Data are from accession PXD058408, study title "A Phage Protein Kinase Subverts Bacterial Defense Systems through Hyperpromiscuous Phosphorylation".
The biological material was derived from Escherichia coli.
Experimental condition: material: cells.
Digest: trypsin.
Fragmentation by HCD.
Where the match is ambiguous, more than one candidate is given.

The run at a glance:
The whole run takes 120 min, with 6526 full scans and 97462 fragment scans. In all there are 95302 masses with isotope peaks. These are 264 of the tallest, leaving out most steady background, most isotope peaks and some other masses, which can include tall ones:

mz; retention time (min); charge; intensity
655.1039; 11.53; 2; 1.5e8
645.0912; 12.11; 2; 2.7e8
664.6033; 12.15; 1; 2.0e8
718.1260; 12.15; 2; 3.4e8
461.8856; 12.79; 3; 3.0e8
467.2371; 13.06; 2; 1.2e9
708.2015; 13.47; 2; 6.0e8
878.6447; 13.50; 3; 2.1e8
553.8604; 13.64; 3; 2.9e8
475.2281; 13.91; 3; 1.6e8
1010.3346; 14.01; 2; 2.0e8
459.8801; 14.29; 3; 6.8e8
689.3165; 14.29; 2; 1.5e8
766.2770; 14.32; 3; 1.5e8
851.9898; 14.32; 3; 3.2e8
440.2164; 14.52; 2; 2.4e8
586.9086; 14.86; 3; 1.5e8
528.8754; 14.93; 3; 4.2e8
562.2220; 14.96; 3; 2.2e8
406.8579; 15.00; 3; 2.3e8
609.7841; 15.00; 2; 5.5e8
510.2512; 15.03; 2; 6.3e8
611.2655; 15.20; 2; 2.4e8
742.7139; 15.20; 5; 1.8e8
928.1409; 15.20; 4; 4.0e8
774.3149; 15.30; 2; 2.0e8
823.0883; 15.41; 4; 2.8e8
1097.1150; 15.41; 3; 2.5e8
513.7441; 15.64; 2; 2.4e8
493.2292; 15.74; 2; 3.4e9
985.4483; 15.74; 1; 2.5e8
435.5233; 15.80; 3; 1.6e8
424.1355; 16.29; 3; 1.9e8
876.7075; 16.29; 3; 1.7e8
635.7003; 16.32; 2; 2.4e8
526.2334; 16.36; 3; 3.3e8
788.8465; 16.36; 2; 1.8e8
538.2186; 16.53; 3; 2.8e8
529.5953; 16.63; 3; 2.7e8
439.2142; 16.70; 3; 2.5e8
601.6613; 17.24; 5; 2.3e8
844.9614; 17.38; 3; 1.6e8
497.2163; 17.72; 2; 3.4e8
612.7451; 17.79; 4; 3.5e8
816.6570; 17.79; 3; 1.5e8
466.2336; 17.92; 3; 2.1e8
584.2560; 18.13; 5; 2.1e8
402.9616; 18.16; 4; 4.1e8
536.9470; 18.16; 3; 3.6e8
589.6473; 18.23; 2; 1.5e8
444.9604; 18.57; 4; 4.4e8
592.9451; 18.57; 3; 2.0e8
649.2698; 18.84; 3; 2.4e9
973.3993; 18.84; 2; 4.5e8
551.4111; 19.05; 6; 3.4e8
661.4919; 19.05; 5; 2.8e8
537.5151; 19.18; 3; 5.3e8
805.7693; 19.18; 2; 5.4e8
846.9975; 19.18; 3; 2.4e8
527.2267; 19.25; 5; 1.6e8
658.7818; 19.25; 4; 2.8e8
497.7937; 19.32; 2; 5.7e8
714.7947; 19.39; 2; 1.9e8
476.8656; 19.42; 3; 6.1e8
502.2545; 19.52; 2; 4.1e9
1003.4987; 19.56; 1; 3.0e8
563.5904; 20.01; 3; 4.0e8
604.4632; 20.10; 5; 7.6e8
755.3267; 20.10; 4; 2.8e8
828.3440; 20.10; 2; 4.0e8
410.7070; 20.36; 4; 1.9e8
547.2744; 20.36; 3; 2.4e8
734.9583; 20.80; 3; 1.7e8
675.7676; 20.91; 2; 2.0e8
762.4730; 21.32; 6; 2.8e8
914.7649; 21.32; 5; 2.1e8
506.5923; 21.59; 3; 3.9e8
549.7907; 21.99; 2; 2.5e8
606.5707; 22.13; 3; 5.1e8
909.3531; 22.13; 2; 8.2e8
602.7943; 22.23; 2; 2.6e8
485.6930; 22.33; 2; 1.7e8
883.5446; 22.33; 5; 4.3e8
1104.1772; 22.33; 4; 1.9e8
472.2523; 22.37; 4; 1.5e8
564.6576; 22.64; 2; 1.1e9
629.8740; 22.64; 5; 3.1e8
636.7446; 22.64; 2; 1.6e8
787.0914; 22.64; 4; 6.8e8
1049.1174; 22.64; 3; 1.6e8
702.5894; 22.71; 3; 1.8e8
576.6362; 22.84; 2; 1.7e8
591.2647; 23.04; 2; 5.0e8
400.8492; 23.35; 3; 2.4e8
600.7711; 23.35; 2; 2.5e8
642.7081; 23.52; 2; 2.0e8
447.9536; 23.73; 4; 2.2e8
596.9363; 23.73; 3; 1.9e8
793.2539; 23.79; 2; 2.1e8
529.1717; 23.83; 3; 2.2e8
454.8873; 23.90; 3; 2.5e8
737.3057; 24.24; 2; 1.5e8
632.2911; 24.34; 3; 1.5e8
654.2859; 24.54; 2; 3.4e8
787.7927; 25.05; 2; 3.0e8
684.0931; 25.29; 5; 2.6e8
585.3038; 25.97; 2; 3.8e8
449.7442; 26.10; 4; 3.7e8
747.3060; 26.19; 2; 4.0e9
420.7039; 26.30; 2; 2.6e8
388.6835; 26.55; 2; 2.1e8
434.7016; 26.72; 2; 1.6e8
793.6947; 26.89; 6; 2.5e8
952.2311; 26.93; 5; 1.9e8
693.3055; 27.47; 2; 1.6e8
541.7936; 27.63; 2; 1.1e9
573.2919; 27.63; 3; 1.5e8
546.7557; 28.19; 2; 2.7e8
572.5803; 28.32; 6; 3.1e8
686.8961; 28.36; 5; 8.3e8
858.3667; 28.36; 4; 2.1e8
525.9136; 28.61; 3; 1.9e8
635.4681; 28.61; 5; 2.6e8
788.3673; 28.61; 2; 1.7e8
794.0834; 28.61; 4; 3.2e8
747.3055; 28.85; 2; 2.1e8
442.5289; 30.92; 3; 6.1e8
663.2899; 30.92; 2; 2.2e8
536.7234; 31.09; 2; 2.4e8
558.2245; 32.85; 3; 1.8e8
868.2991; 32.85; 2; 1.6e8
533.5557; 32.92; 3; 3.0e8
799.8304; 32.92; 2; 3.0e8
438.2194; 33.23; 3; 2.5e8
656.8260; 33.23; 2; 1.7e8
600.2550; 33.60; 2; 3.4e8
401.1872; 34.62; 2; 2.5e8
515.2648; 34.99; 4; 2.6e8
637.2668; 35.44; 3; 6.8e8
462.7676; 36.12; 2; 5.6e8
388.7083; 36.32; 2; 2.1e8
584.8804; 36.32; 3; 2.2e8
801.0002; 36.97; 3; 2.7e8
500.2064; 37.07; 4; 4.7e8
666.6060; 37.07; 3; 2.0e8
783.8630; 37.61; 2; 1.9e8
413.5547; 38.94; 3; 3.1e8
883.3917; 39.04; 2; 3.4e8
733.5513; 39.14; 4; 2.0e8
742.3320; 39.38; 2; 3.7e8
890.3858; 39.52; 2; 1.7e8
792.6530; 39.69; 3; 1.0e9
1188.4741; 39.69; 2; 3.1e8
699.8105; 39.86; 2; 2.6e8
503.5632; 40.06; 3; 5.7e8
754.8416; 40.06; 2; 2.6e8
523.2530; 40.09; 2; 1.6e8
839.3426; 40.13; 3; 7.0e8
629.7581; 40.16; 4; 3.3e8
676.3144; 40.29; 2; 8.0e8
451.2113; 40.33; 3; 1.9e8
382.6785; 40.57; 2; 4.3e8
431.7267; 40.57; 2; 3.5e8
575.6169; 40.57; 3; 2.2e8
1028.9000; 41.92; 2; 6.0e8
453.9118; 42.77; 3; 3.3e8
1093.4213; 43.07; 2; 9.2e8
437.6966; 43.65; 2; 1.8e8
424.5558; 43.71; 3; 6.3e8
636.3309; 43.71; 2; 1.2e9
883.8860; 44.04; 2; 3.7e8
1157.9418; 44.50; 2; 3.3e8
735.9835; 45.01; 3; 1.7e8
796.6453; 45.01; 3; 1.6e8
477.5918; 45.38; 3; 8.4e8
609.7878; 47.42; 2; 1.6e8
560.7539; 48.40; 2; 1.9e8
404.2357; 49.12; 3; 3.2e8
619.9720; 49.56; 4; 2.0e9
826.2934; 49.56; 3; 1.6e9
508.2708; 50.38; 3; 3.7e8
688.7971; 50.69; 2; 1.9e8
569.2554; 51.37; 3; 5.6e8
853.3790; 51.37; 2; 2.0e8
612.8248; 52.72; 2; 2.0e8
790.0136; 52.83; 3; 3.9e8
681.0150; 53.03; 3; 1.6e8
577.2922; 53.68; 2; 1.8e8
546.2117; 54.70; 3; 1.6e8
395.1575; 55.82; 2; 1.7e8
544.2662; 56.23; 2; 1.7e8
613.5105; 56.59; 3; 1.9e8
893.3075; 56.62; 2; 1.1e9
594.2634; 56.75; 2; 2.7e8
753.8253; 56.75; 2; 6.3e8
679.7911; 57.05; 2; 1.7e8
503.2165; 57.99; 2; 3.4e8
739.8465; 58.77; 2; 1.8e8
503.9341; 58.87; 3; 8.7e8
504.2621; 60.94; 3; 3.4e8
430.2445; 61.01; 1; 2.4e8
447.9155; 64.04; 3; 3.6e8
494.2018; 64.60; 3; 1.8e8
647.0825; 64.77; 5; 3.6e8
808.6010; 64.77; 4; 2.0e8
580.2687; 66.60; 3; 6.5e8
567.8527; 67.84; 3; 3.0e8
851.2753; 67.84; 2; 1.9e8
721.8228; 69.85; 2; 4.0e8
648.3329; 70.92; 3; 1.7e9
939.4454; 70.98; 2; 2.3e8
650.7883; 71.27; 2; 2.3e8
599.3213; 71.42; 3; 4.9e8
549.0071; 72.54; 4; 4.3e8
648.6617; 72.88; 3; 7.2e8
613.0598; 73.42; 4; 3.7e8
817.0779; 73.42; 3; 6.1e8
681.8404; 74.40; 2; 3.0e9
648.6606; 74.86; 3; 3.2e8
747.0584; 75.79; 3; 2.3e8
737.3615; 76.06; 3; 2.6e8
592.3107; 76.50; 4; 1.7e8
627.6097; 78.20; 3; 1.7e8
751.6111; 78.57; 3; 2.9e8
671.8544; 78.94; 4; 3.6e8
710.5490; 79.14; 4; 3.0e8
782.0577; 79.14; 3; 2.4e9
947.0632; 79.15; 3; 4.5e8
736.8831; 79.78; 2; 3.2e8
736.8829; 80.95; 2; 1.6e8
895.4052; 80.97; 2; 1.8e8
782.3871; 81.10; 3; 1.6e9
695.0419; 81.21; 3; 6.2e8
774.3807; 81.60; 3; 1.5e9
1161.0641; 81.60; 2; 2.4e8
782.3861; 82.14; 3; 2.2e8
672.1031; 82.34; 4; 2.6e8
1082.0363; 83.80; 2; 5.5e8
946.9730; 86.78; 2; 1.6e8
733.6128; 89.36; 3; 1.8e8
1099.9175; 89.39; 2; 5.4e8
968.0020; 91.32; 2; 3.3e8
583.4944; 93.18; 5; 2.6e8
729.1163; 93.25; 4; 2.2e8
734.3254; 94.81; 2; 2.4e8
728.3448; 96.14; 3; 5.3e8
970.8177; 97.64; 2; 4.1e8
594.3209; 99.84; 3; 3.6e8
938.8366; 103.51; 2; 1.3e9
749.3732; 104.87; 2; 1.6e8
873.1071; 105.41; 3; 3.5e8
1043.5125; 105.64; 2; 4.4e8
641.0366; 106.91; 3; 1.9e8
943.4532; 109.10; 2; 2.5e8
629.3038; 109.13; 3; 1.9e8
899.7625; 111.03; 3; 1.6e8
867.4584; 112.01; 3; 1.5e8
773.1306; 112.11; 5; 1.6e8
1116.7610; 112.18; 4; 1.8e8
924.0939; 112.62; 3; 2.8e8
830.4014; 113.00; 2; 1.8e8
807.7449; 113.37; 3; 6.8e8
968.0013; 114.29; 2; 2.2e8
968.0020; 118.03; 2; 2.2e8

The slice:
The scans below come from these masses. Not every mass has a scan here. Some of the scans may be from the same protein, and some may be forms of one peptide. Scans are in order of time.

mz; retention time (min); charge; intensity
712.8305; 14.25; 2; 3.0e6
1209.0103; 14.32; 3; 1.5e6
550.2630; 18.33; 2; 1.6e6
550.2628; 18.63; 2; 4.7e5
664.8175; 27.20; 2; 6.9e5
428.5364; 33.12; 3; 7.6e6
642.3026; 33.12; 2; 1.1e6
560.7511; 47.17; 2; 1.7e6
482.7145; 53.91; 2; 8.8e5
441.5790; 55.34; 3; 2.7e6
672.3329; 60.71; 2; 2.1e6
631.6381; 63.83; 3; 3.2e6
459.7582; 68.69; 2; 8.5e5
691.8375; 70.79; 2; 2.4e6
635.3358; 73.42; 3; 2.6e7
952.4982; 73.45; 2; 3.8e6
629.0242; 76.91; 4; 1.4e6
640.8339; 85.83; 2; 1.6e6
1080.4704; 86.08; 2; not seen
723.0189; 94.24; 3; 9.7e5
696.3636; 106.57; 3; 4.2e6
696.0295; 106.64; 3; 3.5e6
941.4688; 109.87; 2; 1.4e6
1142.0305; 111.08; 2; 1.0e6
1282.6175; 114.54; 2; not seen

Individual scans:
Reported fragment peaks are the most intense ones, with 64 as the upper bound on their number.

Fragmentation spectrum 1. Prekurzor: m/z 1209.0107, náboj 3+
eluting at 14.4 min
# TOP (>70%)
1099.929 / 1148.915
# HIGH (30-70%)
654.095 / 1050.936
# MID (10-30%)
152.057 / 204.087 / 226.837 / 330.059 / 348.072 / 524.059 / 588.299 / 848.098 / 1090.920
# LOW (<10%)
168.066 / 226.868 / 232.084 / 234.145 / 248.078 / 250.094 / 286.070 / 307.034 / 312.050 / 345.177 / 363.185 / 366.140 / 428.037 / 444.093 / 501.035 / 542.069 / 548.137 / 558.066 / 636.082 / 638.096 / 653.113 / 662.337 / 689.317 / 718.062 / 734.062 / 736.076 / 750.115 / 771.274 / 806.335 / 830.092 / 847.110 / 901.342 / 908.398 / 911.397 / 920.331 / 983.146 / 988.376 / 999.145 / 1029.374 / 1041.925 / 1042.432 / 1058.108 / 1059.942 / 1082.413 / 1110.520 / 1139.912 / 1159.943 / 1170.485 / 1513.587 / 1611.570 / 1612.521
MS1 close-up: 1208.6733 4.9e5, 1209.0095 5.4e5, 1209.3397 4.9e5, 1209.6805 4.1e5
Top candidate: no peptide assigned

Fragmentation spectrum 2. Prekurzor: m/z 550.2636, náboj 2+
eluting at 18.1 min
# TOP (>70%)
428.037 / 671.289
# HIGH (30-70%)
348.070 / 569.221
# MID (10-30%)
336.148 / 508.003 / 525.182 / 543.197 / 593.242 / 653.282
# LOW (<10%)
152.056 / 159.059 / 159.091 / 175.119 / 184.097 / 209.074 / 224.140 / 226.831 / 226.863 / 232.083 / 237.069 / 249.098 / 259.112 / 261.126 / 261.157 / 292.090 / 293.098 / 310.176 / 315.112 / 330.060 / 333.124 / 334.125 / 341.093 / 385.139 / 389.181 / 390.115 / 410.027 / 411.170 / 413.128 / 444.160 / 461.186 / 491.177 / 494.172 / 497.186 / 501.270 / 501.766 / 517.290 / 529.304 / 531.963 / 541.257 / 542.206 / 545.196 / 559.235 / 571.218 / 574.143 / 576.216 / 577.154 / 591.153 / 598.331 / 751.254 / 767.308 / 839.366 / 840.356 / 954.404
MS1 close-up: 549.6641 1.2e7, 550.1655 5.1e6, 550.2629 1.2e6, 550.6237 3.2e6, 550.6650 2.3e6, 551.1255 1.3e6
Top candidate: LFNDYWNK
Est. probability: 0.85
Annotated peaks: imm(W) 159.091 | b(2) 261.157 | p-18^2+ 541.257 | b(5) 653.282 | b(6) 839.366

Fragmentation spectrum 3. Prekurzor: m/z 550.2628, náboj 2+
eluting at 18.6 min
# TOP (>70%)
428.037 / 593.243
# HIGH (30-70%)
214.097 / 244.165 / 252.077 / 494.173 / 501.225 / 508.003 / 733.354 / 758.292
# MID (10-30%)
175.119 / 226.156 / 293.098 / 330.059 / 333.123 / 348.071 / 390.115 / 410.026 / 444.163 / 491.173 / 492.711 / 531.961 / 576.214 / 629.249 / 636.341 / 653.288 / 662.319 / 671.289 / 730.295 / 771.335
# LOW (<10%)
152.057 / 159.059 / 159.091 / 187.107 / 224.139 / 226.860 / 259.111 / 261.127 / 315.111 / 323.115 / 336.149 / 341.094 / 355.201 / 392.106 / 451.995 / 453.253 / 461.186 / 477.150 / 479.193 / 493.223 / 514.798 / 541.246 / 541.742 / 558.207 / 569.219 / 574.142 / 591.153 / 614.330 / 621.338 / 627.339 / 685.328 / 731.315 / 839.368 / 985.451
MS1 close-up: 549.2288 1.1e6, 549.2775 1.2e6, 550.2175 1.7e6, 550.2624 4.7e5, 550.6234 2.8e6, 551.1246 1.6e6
Top candidate: LFNDYWNK
Est. probability: 0.85
Annotated peaks: imm(W) 159.091 | p-17^2+ 541.742 | b(5) 653.288 | b(6) 839.368

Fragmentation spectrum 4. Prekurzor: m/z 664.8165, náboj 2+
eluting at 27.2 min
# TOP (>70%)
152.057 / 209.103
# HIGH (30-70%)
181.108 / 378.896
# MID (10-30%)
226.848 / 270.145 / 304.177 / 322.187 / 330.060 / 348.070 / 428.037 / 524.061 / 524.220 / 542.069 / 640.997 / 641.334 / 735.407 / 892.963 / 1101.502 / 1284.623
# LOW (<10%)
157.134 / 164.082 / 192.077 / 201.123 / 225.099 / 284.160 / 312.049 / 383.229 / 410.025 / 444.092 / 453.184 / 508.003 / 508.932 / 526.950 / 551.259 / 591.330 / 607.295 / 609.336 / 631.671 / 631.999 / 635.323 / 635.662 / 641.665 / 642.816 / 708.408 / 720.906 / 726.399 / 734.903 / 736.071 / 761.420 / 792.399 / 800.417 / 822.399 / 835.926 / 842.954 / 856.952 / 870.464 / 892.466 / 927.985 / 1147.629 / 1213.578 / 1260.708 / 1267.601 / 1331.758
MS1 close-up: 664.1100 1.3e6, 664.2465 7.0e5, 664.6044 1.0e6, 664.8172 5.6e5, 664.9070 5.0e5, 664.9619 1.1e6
Top candidate: unknown

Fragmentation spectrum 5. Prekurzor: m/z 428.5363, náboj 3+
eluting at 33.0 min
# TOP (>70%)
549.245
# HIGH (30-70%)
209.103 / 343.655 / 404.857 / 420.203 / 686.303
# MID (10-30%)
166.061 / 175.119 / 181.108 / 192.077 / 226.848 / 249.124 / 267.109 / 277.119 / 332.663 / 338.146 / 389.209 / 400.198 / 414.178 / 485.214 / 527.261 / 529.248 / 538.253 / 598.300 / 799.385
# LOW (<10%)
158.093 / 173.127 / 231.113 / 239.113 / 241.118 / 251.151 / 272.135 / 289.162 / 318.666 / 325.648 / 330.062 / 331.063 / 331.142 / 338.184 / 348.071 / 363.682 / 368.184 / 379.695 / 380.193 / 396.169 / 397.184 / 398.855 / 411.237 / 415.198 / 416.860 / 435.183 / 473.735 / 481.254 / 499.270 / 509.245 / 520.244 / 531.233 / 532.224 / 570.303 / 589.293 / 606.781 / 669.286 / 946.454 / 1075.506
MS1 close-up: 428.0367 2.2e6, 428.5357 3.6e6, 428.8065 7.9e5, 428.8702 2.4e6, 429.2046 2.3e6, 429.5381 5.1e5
Top candidate: AHEFLHEMNR
Est. probability: 0.99
Annotated peaks: y(1)-17 158.093 | y(1) 175.119 | a(2) 181.108 | b(2) 209.103 | int. HE-28 239.113 | int. EF-28 249.124 | int. LH 251.151 | int. HE 267.109 | y(2)-17 272.135 | int. EF 277.119 | y(2) 289.162 | b(3) 338.146 | y(5)^2+ 343.655 | b(6)^2+ 368.184 | int. LHE 380.193 | int. HEF-18 396.169 | y(6)^2+ 400.198 | y(9)^3+ 404.857 | int. HEF 414.178 | y(3) 420.203 | y(7)^2+ 473.735 | b(4) 485.214 | int. HEFL 527.261 | y(8)-18^2+ 529.248 | y(4)-18 531.233 | y(4)-17 532.224 | y(8)^2+ 538.253 | y(4) 549.245 | a(5) 570.303 | b(5) 598.300 | y(9)^2+ 606.781 | y(5) 686.303 | y(6) 799.385 | y(7) 946.454 | y(8) 1075.506

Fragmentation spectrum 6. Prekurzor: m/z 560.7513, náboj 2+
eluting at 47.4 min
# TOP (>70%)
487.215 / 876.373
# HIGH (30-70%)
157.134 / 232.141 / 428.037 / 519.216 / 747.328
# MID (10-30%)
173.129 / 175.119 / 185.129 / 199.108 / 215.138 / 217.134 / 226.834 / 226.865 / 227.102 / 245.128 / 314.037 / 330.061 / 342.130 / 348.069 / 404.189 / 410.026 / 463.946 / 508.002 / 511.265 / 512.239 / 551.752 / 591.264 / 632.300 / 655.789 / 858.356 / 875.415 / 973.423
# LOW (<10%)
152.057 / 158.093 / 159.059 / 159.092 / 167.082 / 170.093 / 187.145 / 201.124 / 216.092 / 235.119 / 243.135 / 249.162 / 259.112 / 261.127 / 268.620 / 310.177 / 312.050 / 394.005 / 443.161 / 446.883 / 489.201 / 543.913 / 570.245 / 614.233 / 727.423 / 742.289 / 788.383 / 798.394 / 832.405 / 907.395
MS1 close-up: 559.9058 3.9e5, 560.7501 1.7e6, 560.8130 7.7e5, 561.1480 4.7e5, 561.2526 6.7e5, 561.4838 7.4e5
Top candidate: FPEDLDGDGR
Est. probability: 0.99
Annotated peaks: y(1)-17 158.093 | y(1) 175.119 | int. PE-28 199.108 | a(2) 217.134 | int. PE 227.102 | y(2) 232.141 | b(2) 245.128 | int. PED 342.130 | y(4) 404.189 | y(9)^2+ 487.215 | b(4) 489.201 | y(5) 519.216 | int. PEDLD 570.245 | y(6) 632.300 | y(7) 747.328 | y(8)-18 858.356 | y(8) 876.373 | y(9) 973.423

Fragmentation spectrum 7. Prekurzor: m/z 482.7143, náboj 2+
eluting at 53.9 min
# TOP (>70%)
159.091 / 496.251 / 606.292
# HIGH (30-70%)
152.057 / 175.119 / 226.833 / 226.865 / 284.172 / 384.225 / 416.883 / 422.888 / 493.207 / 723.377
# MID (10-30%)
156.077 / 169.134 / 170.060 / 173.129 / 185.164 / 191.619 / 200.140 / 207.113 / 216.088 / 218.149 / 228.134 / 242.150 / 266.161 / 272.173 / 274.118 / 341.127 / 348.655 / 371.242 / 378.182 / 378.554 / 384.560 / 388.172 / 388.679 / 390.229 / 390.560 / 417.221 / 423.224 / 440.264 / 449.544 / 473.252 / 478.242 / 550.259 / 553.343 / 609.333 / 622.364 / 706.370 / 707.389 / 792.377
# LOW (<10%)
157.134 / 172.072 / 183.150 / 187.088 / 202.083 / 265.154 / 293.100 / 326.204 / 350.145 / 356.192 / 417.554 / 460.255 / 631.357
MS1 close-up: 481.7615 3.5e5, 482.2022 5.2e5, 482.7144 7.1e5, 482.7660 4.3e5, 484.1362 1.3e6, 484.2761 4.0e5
Top candidate: GDWLDC(cam)AK
Est. probability: 0.99
Annotated peaks: imm(W) 159.091 | y(2)-18 200.140 | y(2) 218.149 | b(3)-18 341.127 | y(3) 378.182 | y(6)-17^2+ 388.172 | y(4) 493.207 | y(5) 606.292 | y(6) 792.377

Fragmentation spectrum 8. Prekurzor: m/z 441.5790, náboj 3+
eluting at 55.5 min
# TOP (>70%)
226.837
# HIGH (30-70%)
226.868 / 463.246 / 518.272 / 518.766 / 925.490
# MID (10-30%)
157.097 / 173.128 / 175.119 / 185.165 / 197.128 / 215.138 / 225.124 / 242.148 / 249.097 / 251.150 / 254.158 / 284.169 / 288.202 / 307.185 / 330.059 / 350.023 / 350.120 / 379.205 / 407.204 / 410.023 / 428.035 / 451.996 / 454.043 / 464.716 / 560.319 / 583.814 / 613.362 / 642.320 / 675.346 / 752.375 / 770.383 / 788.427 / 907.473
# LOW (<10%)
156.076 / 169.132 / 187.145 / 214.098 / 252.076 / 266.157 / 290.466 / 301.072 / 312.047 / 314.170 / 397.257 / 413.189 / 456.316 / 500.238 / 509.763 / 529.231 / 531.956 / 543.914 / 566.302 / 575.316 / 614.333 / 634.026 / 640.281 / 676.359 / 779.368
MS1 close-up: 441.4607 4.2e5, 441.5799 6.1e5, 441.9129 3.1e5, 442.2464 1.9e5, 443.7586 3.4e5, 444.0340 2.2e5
Top candidate: GVIQHLDYLHK
Est. probability: 0.99
Annotated peaks: b(2) 157.097 | y(2) 284.169 | int. IQH 379.205 | y(3) 397.257 | y(7)^2+ 463.246 | b(5)-17 518.272 | y(8)-17^2+ 518.766 | y(4) 560.319 | y(9)-17^2+ 575.316 | y(9)^2+ 583.814 | y(5) 675.346 | y(6) 788.427 | y(7)-18 907.473 | y(7) 925.490

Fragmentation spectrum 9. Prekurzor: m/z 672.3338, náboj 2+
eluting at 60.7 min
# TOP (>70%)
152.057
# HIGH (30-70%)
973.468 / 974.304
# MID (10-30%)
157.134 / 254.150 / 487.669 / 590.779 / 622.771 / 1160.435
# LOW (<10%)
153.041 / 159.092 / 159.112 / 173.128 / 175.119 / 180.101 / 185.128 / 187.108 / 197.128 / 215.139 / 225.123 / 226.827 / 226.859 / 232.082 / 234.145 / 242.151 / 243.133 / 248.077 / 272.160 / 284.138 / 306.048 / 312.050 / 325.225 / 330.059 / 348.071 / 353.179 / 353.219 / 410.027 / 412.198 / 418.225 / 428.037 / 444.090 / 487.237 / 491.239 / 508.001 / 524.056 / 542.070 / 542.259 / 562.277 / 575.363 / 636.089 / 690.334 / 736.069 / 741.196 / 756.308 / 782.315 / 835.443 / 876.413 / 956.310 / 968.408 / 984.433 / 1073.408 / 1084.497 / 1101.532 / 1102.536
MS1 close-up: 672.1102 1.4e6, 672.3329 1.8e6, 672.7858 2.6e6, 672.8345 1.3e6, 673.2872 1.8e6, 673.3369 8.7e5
Top candidate: EIQPWQAGQMR
Est. probability: 0.99
Annotated peaks: imm(W) 159.092 | y(1) 175.119 | a(2) 215.139 | b(2)-18 225.123 | b(2) 243.133 | b(3)-18 353.179 | int. QPW 412.198 | y(8)^2+ 487.237 | y(4) 491.239 | y(5) 562.277 | y(6) 690.334 | y(7) 876.413 | y(8) 973.468 | y(9)-17 1084.497 | y(9) 1101.532 | y(9) isotope 1102.536

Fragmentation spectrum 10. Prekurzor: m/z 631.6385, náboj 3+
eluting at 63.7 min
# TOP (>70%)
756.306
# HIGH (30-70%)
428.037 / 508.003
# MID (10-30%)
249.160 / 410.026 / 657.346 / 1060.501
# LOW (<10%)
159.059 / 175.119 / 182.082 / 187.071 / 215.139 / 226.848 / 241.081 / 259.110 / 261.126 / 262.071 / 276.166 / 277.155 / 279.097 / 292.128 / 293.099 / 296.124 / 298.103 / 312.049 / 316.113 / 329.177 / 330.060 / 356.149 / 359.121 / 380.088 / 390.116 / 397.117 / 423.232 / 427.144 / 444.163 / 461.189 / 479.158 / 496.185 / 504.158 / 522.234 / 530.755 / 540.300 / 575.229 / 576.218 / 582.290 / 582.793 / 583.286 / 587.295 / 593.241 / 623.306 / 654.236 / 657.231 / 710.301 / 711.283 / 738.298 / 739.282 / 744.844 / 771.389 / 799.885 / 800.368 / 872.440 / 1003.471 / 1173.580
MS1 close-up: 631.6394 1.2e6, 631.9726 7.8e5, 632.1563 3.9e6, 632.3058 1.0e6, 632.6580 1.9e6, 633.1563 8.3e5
Top candidate: IYQGEEIGMTNPHFTR
Est. probability: 0.99
Annotated peaks: y(1) 175.119 | a(2) 249.160 | y(2) 276.166 | b(2) 277.155 | y(5)^2+ 329.177 | y(3) 423.232 | y(9)-17^2+ 522.234 | y(9)^2+ 530.755 | y(10)^2+ 587.295 | y(5) 657.346 | y(13)^2+ 744.844 | y(6) 771.389 | b(14)-18^2+ 800.368 | y(7) 872.440 | y(8) 1003.471 | y(9) 1060.501 | y(10) 1173.580

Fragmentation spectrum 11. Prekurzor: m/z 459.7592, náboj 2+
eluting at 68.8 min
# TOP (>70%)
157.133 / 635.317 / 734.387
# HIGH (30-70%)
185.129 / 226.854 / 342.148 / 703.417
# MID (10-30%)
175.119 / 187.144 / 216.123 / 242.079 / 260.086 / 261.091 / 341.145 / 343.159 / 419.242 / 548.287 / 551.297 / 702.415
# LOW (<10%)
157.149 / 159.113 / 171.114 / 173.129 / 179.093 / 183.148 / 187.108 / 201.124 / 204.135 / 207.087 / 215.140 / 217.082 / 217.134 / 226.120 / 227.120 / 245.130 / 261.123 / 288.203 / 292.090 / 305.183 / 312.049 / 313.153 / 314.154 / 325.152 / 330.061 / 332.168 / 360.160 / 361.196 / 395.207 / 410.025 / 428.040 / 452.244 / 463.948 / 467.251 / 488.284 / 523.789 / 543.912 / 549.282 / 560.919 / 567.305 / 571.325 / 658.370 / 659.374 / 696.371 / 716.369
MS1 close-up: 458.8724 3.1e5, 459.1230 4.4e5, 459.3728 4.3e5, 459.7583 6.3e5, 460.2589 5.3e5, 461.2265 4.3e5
Top candidate: ALVSEMLR
Est. probability: 0.99
Annotated peaks: a(2) 157.133 | int. VS-28 159.113 | y(1) 175.119 | b(2) 185.129 | int. VS 187.108 | int. SE 217.082 | int. ML 245.130 | int. EM 261.091 | y(2) 288.203 | y(3) 419.242 | y(4) 548.287 | y(5) 635.317 | y(6) 734.387

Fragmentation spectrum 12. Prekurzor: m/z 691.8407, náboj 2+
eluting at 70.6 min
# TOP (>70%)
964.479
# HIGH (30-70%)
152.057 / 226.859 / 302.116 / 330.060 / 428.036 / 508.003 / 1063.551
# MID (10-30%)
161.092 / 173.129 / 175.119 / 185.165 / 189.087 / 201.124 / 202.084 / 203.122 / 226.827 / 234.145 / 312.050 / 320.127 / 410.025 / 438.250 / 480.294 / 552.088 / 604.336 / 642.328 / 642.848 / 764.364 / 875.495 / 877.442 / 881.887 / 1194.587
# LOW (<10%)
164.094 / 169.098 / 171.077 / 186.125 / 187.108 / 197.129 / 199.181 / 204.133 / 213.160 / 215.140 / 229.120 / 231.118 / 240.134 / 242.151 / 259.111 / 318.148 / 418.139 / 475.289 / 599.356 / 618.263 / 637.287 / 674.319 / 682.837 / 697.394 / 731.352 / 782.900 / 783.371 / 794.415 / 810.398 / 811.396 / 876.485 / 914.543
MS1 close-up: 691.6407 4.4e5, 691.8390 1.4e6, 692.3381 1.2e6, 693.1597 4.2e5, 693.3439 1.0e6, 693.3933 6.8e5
Top candidate: TSMVSLC(cam)EQLSK
Est. probability: 0.99
Annotated peaks: a(2) 161.092 | b(2)-18 171.077 | b(2) 189.087 | y(2) 234.145 | b(3)-18 302.116 | int. SMV 318.148 | b(3) 320.127 | int. C(cam)EQ 418.139 | y(4) 475.289 | y(5) 604.336 | p-18^2+ 682.837 | y(6) 764.364 | y(7) 877.442 | y(8) 964.479 | y(9) 1063.551 | y(10) 1194.587

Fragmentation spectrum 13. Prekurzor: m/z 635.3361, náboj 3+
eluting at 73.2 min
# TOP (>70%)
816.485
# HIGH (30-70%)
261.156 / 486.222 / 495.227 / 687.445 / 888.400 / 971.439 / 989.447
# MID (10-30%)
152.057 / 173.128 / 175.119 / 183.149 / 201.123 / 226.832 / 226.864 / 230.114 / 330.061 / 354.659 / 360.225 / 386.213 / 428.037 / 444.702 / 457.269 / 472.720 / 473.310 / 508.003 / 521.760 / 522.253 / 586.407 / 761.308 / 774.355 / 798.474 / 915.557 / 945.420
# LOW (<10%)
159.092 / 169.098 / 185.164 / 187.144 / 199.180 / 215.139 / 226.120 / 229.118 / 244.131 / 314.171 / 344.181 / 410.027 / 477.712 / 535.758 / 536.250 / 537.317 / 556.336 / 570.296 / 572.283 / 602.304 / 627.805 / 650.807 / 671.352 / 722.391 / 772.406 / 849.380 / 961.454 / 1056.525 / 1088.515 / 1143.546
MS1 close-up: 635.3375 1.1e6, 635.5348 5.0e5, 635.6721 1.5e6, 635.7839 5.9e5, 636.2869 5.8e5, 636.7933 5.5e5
Top candidate: TQRPSTCNTVETLLVNK
Est. probability: 0.99
Annotated peaks: int. TV-28 173.128 | int. TL-28 187.144 | int. TV 201.123 | int. TL 215.139 | int. VE 229.118 | b(2) 230.114 | y(2)-17 244.131 | y(2) 261.156 | int. ETL 344.181 | y(3) 360.225 | b(3) 386.213 | b(8)^2+ 444.702 | int. ETLL 457.269 | y(4) 473.310 | b(9)-18^2+ 486.222 | b(9)^2+ 495.227 | b(10)-18^2+ 535.758 | b(10)-17^2+ 536.250 | b(5) 570.296 | b(12)-18^2+ 650.807 | b(6) 671.352 | y(6) 687.445 | b(7) 774.355 | y(7)-18 798.474 | y(7) 816.485 | b(8) 888.400 | y(8) 915.557 | a(9) 961.454 | b(9)-18 971.439 | b(9) 989.447 | b(10) 1088.515

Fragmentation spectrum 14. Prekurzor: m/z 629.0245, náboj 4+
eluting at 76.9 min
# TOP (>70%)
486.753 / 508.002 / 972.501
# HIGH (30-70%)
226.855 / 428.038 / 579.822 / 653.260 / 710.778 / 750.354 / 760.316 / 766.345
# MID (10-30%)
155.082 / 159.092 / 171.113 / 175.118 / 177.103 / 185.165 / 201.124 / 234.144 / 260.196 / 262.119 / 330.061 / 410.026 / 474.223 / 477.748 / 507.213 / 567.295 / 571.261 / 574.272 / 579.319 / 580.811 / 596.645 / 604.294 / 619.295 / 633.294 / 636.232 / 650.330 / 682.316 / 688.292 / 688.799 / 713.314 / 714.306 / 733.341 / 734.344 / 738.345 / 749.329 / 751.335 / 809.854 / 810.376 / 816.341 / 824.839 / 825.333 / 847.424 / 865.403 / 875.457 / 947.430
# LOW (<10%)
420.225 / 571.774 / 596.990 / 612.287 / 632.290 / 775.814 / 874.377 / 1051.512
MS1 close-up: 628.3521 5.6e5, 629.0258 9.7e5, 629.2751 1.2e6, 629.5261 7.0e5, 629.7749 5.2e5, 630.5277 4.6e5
Top candidate: KYDMDLVVC(gsh)GHHQDFWSK
Est. probability: 0.85
Annotated peaks: imm(W) 159.092 | y(2) 234.144 | y(3) 420.225 | y(7)^2+ 474.223 | y(4) 567.295 | y(9)^2+ 571.261 | b(5)-17 636.232 | b(5) 653.260 | y(5) 682.316 | a(6) 738.345 | b(6)-17 749.329 | b(6) 766.345 | y(6) 810.376 | y(11)^2+ 824.839 | y(11)^2+ isotope 825.333 | b(7) 865.403 | y(12)^2+ 874.377 | y(7) 947.430

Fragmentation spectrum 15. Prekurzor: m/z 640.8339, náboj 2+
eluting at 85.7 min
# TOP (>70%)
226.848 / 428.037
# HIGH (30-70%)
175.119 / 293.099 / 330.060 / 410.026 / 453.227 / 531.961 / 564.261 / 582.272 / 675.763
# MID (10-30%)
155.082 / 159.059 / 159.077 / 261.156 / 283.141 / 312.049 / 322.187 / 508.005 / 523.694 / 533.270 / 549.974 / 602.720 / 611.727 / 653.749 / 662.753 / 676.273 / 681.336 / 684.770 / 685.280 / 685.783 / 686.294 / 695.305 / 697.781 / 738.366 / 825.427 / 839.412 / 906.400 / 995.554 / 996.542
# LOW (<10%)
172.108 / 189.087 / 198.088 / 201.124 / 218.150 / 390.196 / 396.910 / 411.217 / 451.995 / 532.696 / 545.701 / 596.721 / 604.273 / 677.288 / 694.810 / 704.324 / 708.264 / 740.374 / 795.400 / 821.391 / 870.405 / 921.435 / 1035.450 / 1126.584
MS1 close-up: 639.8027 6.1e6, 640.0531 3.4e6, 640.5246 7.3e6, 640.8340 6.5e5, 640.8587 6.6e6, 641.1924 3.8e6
Top candidate: GPMGLEALTTYK
Est. probability: 0.90
Annotated peaks: b(2) 155.082 | y(3) 411.217 | y(7) 825.427 | y(9) 995.554 | y(10) 1126.584

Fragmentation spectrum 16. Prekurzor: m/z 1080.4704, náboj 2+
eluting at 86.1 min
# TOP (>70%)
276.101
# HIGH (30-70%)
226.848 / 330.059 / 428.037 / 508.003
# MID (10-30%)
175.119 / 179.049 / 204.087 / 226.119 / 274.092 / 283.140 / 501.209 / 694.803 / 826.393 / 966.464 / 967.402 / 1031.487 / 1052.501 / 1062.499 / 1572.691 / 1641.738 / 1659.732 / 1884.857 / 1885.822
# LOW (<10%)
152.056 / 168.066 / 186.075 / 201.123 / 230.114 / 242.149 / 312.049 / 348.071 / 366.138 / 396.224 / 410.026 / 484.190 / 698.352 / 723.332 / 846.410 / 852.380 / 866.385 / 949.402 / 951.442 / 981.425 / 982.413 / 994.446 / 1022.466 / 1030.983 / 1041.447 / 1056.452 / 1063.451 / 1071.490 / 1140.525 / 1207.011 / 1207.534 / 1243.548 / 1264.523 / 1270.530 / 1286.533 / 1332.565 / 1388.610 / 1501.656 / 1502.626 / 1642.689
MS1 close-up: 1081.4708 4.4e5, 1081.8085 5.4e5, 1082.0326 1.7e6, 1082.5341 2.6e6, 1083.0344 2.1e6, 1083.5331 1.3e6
Top candidate: GNWQLVMHNYEEASPQPC(cam)
Est. probability: 0.90
Annotated peaks: y(1) 179.049 | y(2) 276.101 | y(4)-17 484.190 | y(4) 501.209 | b(6) 698.352 | b(8) 966.464 | b(9)-18 1062.499 | b(10) 1243.548 | b(12) 1501.656 | b(13) 1572.691 | b(14)-18 1641.738 | b(14)-17 1642.689 | b(14) 1659.732 | b(16) 1884.857

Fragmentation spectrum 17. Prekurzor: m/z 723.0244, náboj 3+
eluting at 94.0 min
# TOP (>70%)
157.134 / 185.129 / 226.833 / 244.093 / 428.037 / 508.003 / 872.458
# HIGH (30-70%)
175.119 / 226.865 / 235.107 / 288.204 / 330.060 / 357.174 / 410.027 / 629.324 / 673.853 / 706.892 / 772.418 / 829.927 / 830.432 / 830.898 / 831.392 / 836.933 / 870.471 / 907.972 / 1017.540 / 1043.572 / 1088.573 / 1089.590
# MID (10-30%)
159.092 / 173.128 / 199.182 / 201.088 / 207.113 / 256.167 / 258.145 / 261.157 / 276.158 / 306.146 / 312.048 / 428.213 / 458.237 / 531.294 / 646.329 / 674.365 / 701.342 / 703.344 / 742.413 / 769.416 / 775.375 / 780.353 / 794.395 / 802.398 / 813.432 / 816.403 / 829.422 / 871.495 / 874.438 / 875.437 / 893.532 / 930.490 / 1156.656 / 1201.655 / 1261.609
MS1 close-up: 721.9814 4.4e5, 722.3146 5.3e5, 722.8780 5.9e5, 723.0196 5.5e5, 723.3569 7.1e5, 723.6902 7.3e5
Top candidate: YAALTGSELSMTFNFHHLK
Est. probability: 0.60
Annotated peaks: a(2) 207.113 | b(2) 235.107 | b(3) 306.146 | b(7)-18 646.329 | b(8)-18 775.375 | y(10) 1261.609
Further peaks fit a co-eluting peptide: DQIAFGALPEDIR/2 at m/z 722.88, with y(1) 175.119 | b(2) 244.093 | y(2) 288.204 | b(4) 428.213 | y(5) 629.324 | b(7) 703.344 | y(6) 742.413 | y(8) 870.471 | y(9) 1017.540 | y(10) 1088.573 | y(11) 1201.655

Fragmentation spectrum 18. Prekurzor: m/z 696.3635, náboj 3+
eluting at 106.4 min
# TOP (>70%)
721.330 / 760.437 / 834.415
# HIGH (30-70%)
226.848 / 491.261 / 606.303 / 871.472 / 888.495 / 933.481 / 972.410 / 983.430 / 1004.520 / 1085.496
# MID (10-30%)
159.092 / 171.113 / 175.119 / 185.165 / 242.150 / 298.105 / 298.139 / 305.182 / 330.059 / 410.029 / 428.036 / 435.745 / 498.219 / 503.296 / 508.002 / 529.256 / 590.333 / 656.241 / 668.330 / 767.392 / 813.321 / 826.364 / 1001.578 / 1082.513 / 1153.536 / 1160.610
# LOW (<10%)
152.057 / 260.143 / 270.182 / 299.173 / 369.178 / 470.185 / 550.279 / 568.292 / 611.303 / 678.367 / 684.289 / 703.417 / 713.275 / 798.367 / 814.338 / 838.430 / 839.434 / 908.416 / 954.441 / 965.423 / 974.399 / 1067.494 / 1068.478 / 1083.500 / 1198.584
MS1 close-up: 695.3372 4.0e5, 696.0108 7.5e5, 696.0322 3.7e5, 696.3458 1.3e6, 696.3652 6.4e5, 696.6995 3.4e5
Top candidate: MKPENEADGIIQGLVWGTK as its M+1 isotope
Est. probability: 0.99
Annotated peaks: imm(W) 159.092 | b(2) 260.143 | int. GLV 270.182 | int. IQG 299.173 | y(3) 305.182 | y(8)-18^2+ 435.745 | int. PENE 470.185 | y(4) 491.261 | y(5) 590.333 | y(6) 703.417 | y(7) 760.437 | y(8)-17 871.472 | y(8) 888.495 | b(9) 972.410 | y(9) 1001.578 | b(10)-18 1067.494 | b(10)-17 1068.478 | b(10) 1085.496 | b(11) 1198.584

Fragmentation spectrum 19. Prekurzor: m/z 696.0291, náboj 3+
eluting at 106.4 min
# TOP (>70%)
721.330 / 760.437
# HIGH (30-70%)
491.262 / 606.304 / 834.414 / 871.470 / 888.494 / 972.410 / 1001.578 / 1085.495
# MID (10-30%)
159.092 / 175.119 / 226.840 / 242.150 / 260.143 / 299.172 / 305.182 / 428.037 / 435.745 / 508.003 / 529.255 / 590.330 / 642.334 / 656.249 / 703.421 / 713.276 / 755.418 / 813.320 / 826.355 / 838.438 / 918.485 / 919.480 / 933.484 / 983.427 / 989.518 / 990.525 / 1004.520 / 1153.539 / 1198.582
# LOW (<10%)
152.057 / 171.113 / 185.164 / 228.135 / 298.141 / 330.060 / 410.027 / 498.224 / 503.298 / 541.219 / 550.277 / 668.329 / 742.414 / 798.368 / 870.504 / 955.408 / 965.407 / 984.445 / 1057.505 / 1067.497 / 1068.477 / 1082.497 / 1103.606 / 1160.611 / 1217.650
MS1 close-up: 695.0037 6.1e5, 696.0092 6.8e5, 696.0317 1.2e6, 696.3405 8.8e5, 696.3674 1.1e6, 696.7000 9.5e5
Top candidate: MKPENEADGIIQGLVWGTK
Est. probability: 0.99
Annotated peaks: imm(W) 159.092 | int. GI 171.113 | int. IQ 242.150 | b(2) 260.143 | int. IQG 299.172 | y(3) 305.182 | y(8)-18^2+ 435.745 | y(4) 491.262 | y(5) 590.330 | int. PENEAD 656.249 | y(6) 703.421 | y(7) 760.437 | y(8)-17 871.470 | y(8) 888.494 | b(9) 972.410 | y(9) 1001.578 | a(10) 1057.505 | b(10)-17 1068.477 | b(10) 1085.495 | b(11) 1198.582
Further peaks fit a co-eluting peptide: SGMSEFDINIAYLTATGHR/3 at m/z 695.00, with y(1) 175.119 | y(6) 642.334 | y(7) 755.418 | y(8) 918.485 | y(9) 989.518

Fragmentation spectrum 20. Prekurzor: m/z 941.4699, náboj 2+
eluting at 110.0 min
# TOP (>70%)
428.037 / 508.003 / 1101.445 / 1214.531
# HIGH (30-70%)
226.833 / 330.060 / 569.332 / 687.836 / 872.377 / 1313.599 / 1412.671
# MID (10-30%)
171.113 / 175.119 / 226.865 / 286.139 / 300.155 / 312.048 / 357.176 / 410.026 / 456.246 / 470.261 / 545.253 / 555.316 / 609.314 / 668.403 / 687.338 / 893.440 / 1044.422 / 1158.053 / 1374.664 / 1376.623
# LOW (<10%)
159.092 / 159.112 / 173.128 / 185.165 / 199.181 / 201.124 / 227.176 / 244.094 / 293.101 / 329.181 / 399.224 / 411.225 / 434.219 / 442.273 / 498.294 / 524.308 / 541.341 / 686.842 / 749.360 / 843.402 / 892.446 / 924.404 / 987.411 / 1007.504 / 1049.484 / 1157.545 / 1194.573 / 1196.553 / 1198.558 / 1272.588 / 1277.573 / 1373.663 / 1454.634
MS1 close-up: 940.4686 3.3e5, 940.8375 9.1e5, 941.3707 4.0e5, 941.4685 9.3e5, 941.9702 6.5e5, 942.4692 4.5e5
Top candidate: GIDALVVIGGDGSYMGAMR
Est. probability: 0.99
Annotated peaks: b(2) 171.113 | y(1) 175.119 | b(3) 286.139 | int. IDA 300.155 | a(4) 329.181 | b(4) 357.176 | int. DALV 399.224 | y(4) 434.219 | b(5) 470.261 | b(6) 569.332 | b(7) 668.403 | y(8) 872.377 | y(9) 987.411 | y(10) 1044.422 | y(11) 1101.445 | y(12) 1214.531 | y(13) 1313.599 | y(14) 1412.671

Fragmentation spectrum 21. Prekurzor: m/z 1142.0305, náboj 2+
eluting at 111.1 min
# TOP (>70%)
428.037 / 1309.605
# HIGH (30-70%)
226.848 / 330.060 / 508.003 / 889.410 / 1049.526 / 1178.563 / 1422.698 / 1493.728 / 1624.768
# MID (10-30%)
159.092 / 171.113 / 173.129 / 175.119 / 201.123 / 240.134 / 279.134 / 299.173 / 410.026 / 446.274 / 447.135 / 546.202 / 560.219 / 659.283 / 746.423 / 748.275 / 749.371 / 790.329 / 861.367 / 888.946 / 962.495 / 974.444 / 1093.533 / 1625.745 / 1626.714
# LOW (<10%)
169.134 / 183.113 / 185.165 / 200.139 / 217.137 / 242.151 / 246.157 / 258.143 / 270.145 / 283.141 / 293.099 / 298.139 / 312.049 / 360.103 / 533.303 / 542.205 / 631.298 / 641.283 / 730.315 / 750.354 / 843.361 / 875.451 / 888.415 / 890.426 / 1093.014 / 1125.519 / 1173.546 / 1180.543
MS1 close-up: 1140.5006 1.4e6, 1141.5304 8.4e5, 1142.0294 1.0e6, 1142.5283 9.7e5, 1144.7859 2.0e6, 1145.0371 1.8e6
Top candidate: LSDEDVMAIMESSESNVSLAR
Est. probability: 0.99
Annotated peaks: a(2) 173.129 | y(1) 175.119 | b(2)-18 183.113 | b(2) 201.123 | y(2) 246.157 | b(3)-18 298.139 | int. DED 360.103 | y(4) 446.274 | int. SDED 447.135 | b(5)-18 542.205 | b(5) 560.219 | b(6)-18 641.283 | b(6) 659.283 | y(7) 746.423 | b(7) 790.329 | b(8)-18 843.361 | b(8) 861.367 | y(8) 875.451 | y(9) 962.495 | b(9) 974.444 | y(10) 1049.526 | y(11) 1178.563 | y(12) 1309.605 | y(13) 1422.698 | y(14) 1493.728 | y(15) 1624.768

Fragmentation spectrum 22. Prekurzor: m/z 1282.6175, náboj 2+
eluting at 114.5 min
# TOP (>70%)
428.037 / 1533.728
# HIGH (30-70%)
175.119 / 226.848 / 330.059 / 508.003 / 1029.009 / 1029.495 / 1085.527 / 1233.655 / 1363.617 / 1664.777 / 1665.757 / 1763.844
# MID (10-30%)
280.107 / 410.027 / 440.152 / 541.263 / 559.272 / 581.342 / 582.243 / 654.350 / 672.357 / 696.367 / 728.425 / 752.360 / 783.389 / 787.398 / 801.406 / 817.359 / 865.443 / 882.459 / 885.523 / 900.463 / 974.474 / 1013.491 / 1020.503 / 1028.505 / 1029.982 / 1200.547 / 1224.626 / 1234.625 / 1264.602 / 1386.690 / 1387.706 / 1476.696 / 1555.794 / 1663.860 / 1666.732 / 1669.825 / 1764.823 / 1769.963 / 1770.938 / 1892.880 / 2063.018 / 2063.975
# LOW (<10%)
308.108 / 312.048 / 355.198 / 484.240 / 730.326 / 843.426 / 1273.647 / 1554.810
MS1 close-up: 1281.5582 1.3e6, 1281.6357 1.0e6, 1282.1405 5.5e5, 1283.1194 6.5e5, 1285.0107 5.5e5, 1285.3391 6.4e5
Top candidate: SALTEGLEVMGIYDGYLGLYEDR
Est. probability: 0.99
Annotated peaks: y(1) 175.119 | b(4)-18 355.198 | b(5)-18 484.240 | b(6)-18 541.263 | b(6) 559.272 | y(4) 582.243 | b(7)-18 654.350 | b(7) 672.357 | y(6) 752.360 | b(8)-18 783.389 | b(8) 801.406 | y(7) 865.443 | b(9)-18 882.459 | b(9) 900.463 | b(10)-18 1013.491 | y(8) 1028.505 | y(9) 1085.527 | y(10) 1200.547 | y(11) 1363.617 | y(12) 1476.696 | y(13) 1533.728 | y(14) 1664.777 | y(15) 1763.844 | y(16) 1892.880 | y(18) 2063.018

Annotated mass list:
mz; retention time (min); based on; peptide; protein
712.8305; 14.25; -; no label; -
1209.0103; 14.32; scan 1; no label; -
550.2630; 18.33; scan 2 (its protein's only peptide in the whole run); LFNDYWNK; ASCH domain-containing protein (A7UQX9) (rests on one peptide)
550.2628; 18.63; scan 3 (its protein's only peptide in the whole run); LFNDYWNK; ASCH domain-containing protein (A7UQX9) (rests on one peptide)
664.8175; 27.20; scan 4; no label; -
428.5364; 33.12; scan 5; AHEFLHEMNR; treC
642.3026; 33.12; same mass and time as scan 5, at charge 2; AHEFLHEMNR; treC
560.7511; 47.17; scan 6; FPEDLDGDGR; treC
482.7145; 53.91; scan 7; GDWLDC(cam)AK; pfkA
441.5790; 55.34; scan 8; GVIQHLDYLHK; treC
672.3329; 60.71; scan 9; EIQPWQAGQMR; treC
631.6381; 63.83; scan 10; IYQGEEIGMTNPHFTR; treC
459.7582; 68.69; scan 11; ALVSEMLR; proA
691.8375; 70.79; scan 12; TSMVSLC(cam)EQLSK; rimO
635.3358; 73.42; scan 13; TQRPSTCNTVETLLVNK; proA
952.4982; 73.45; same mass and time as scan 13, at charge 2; TQRPSTCNTVETLLVNK; proA
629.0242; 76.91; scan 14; KYDMDLVVC(gsh)GHHQDFWSK; uspA
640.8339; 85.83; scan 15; GPMGLEALTTYK; proA
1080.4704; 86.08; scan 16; GNWQLVMHNYEEASPQPC(cam); treC
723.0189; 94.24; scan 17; YAALTGSELSMTFNFHHLK (uncertain); treC, if the peptide is right
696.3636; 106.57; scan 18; MKPENEADGIIQGLVWGTK as its M+1 isotope; -
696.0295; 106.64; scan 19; MKPENEADGIIQGLVWGTK; -
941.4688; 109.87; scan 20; GIDALVVIGGDGSYMGAMR; pfkA
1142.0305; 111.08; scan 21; LSDEDVMAIMESSESNVSLAR; -
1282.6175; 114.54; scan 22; SALTEGLEVMGIYDGYLGLYEDR; pfkA

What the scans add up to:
- Scans 5, 6, 8, 9, 10 and 16: 6 peptides of Trehalose-6-phosphate hydrolase (treC, P28904). These scans cover residues 34-44, 211-220, 229-238, 360-375 and 508-536 of its 551 residues. Scan 17 may belong here too.
- Scans 7, 20 and 22: 3 peptides of ATP-dependent 6-phosphofructokinase isozyme 1 (pfkA, P0A797). These scans cover residues 27-49, 94-112 and 310-317 of its 320 residues.
- Scans 11, 13 and 15: 3 peptides of Gamma-glutamyl phosphate reductase (proA, P07004). These scans cover residues 182-189, 247-263 and 395-406 of its 417 residues.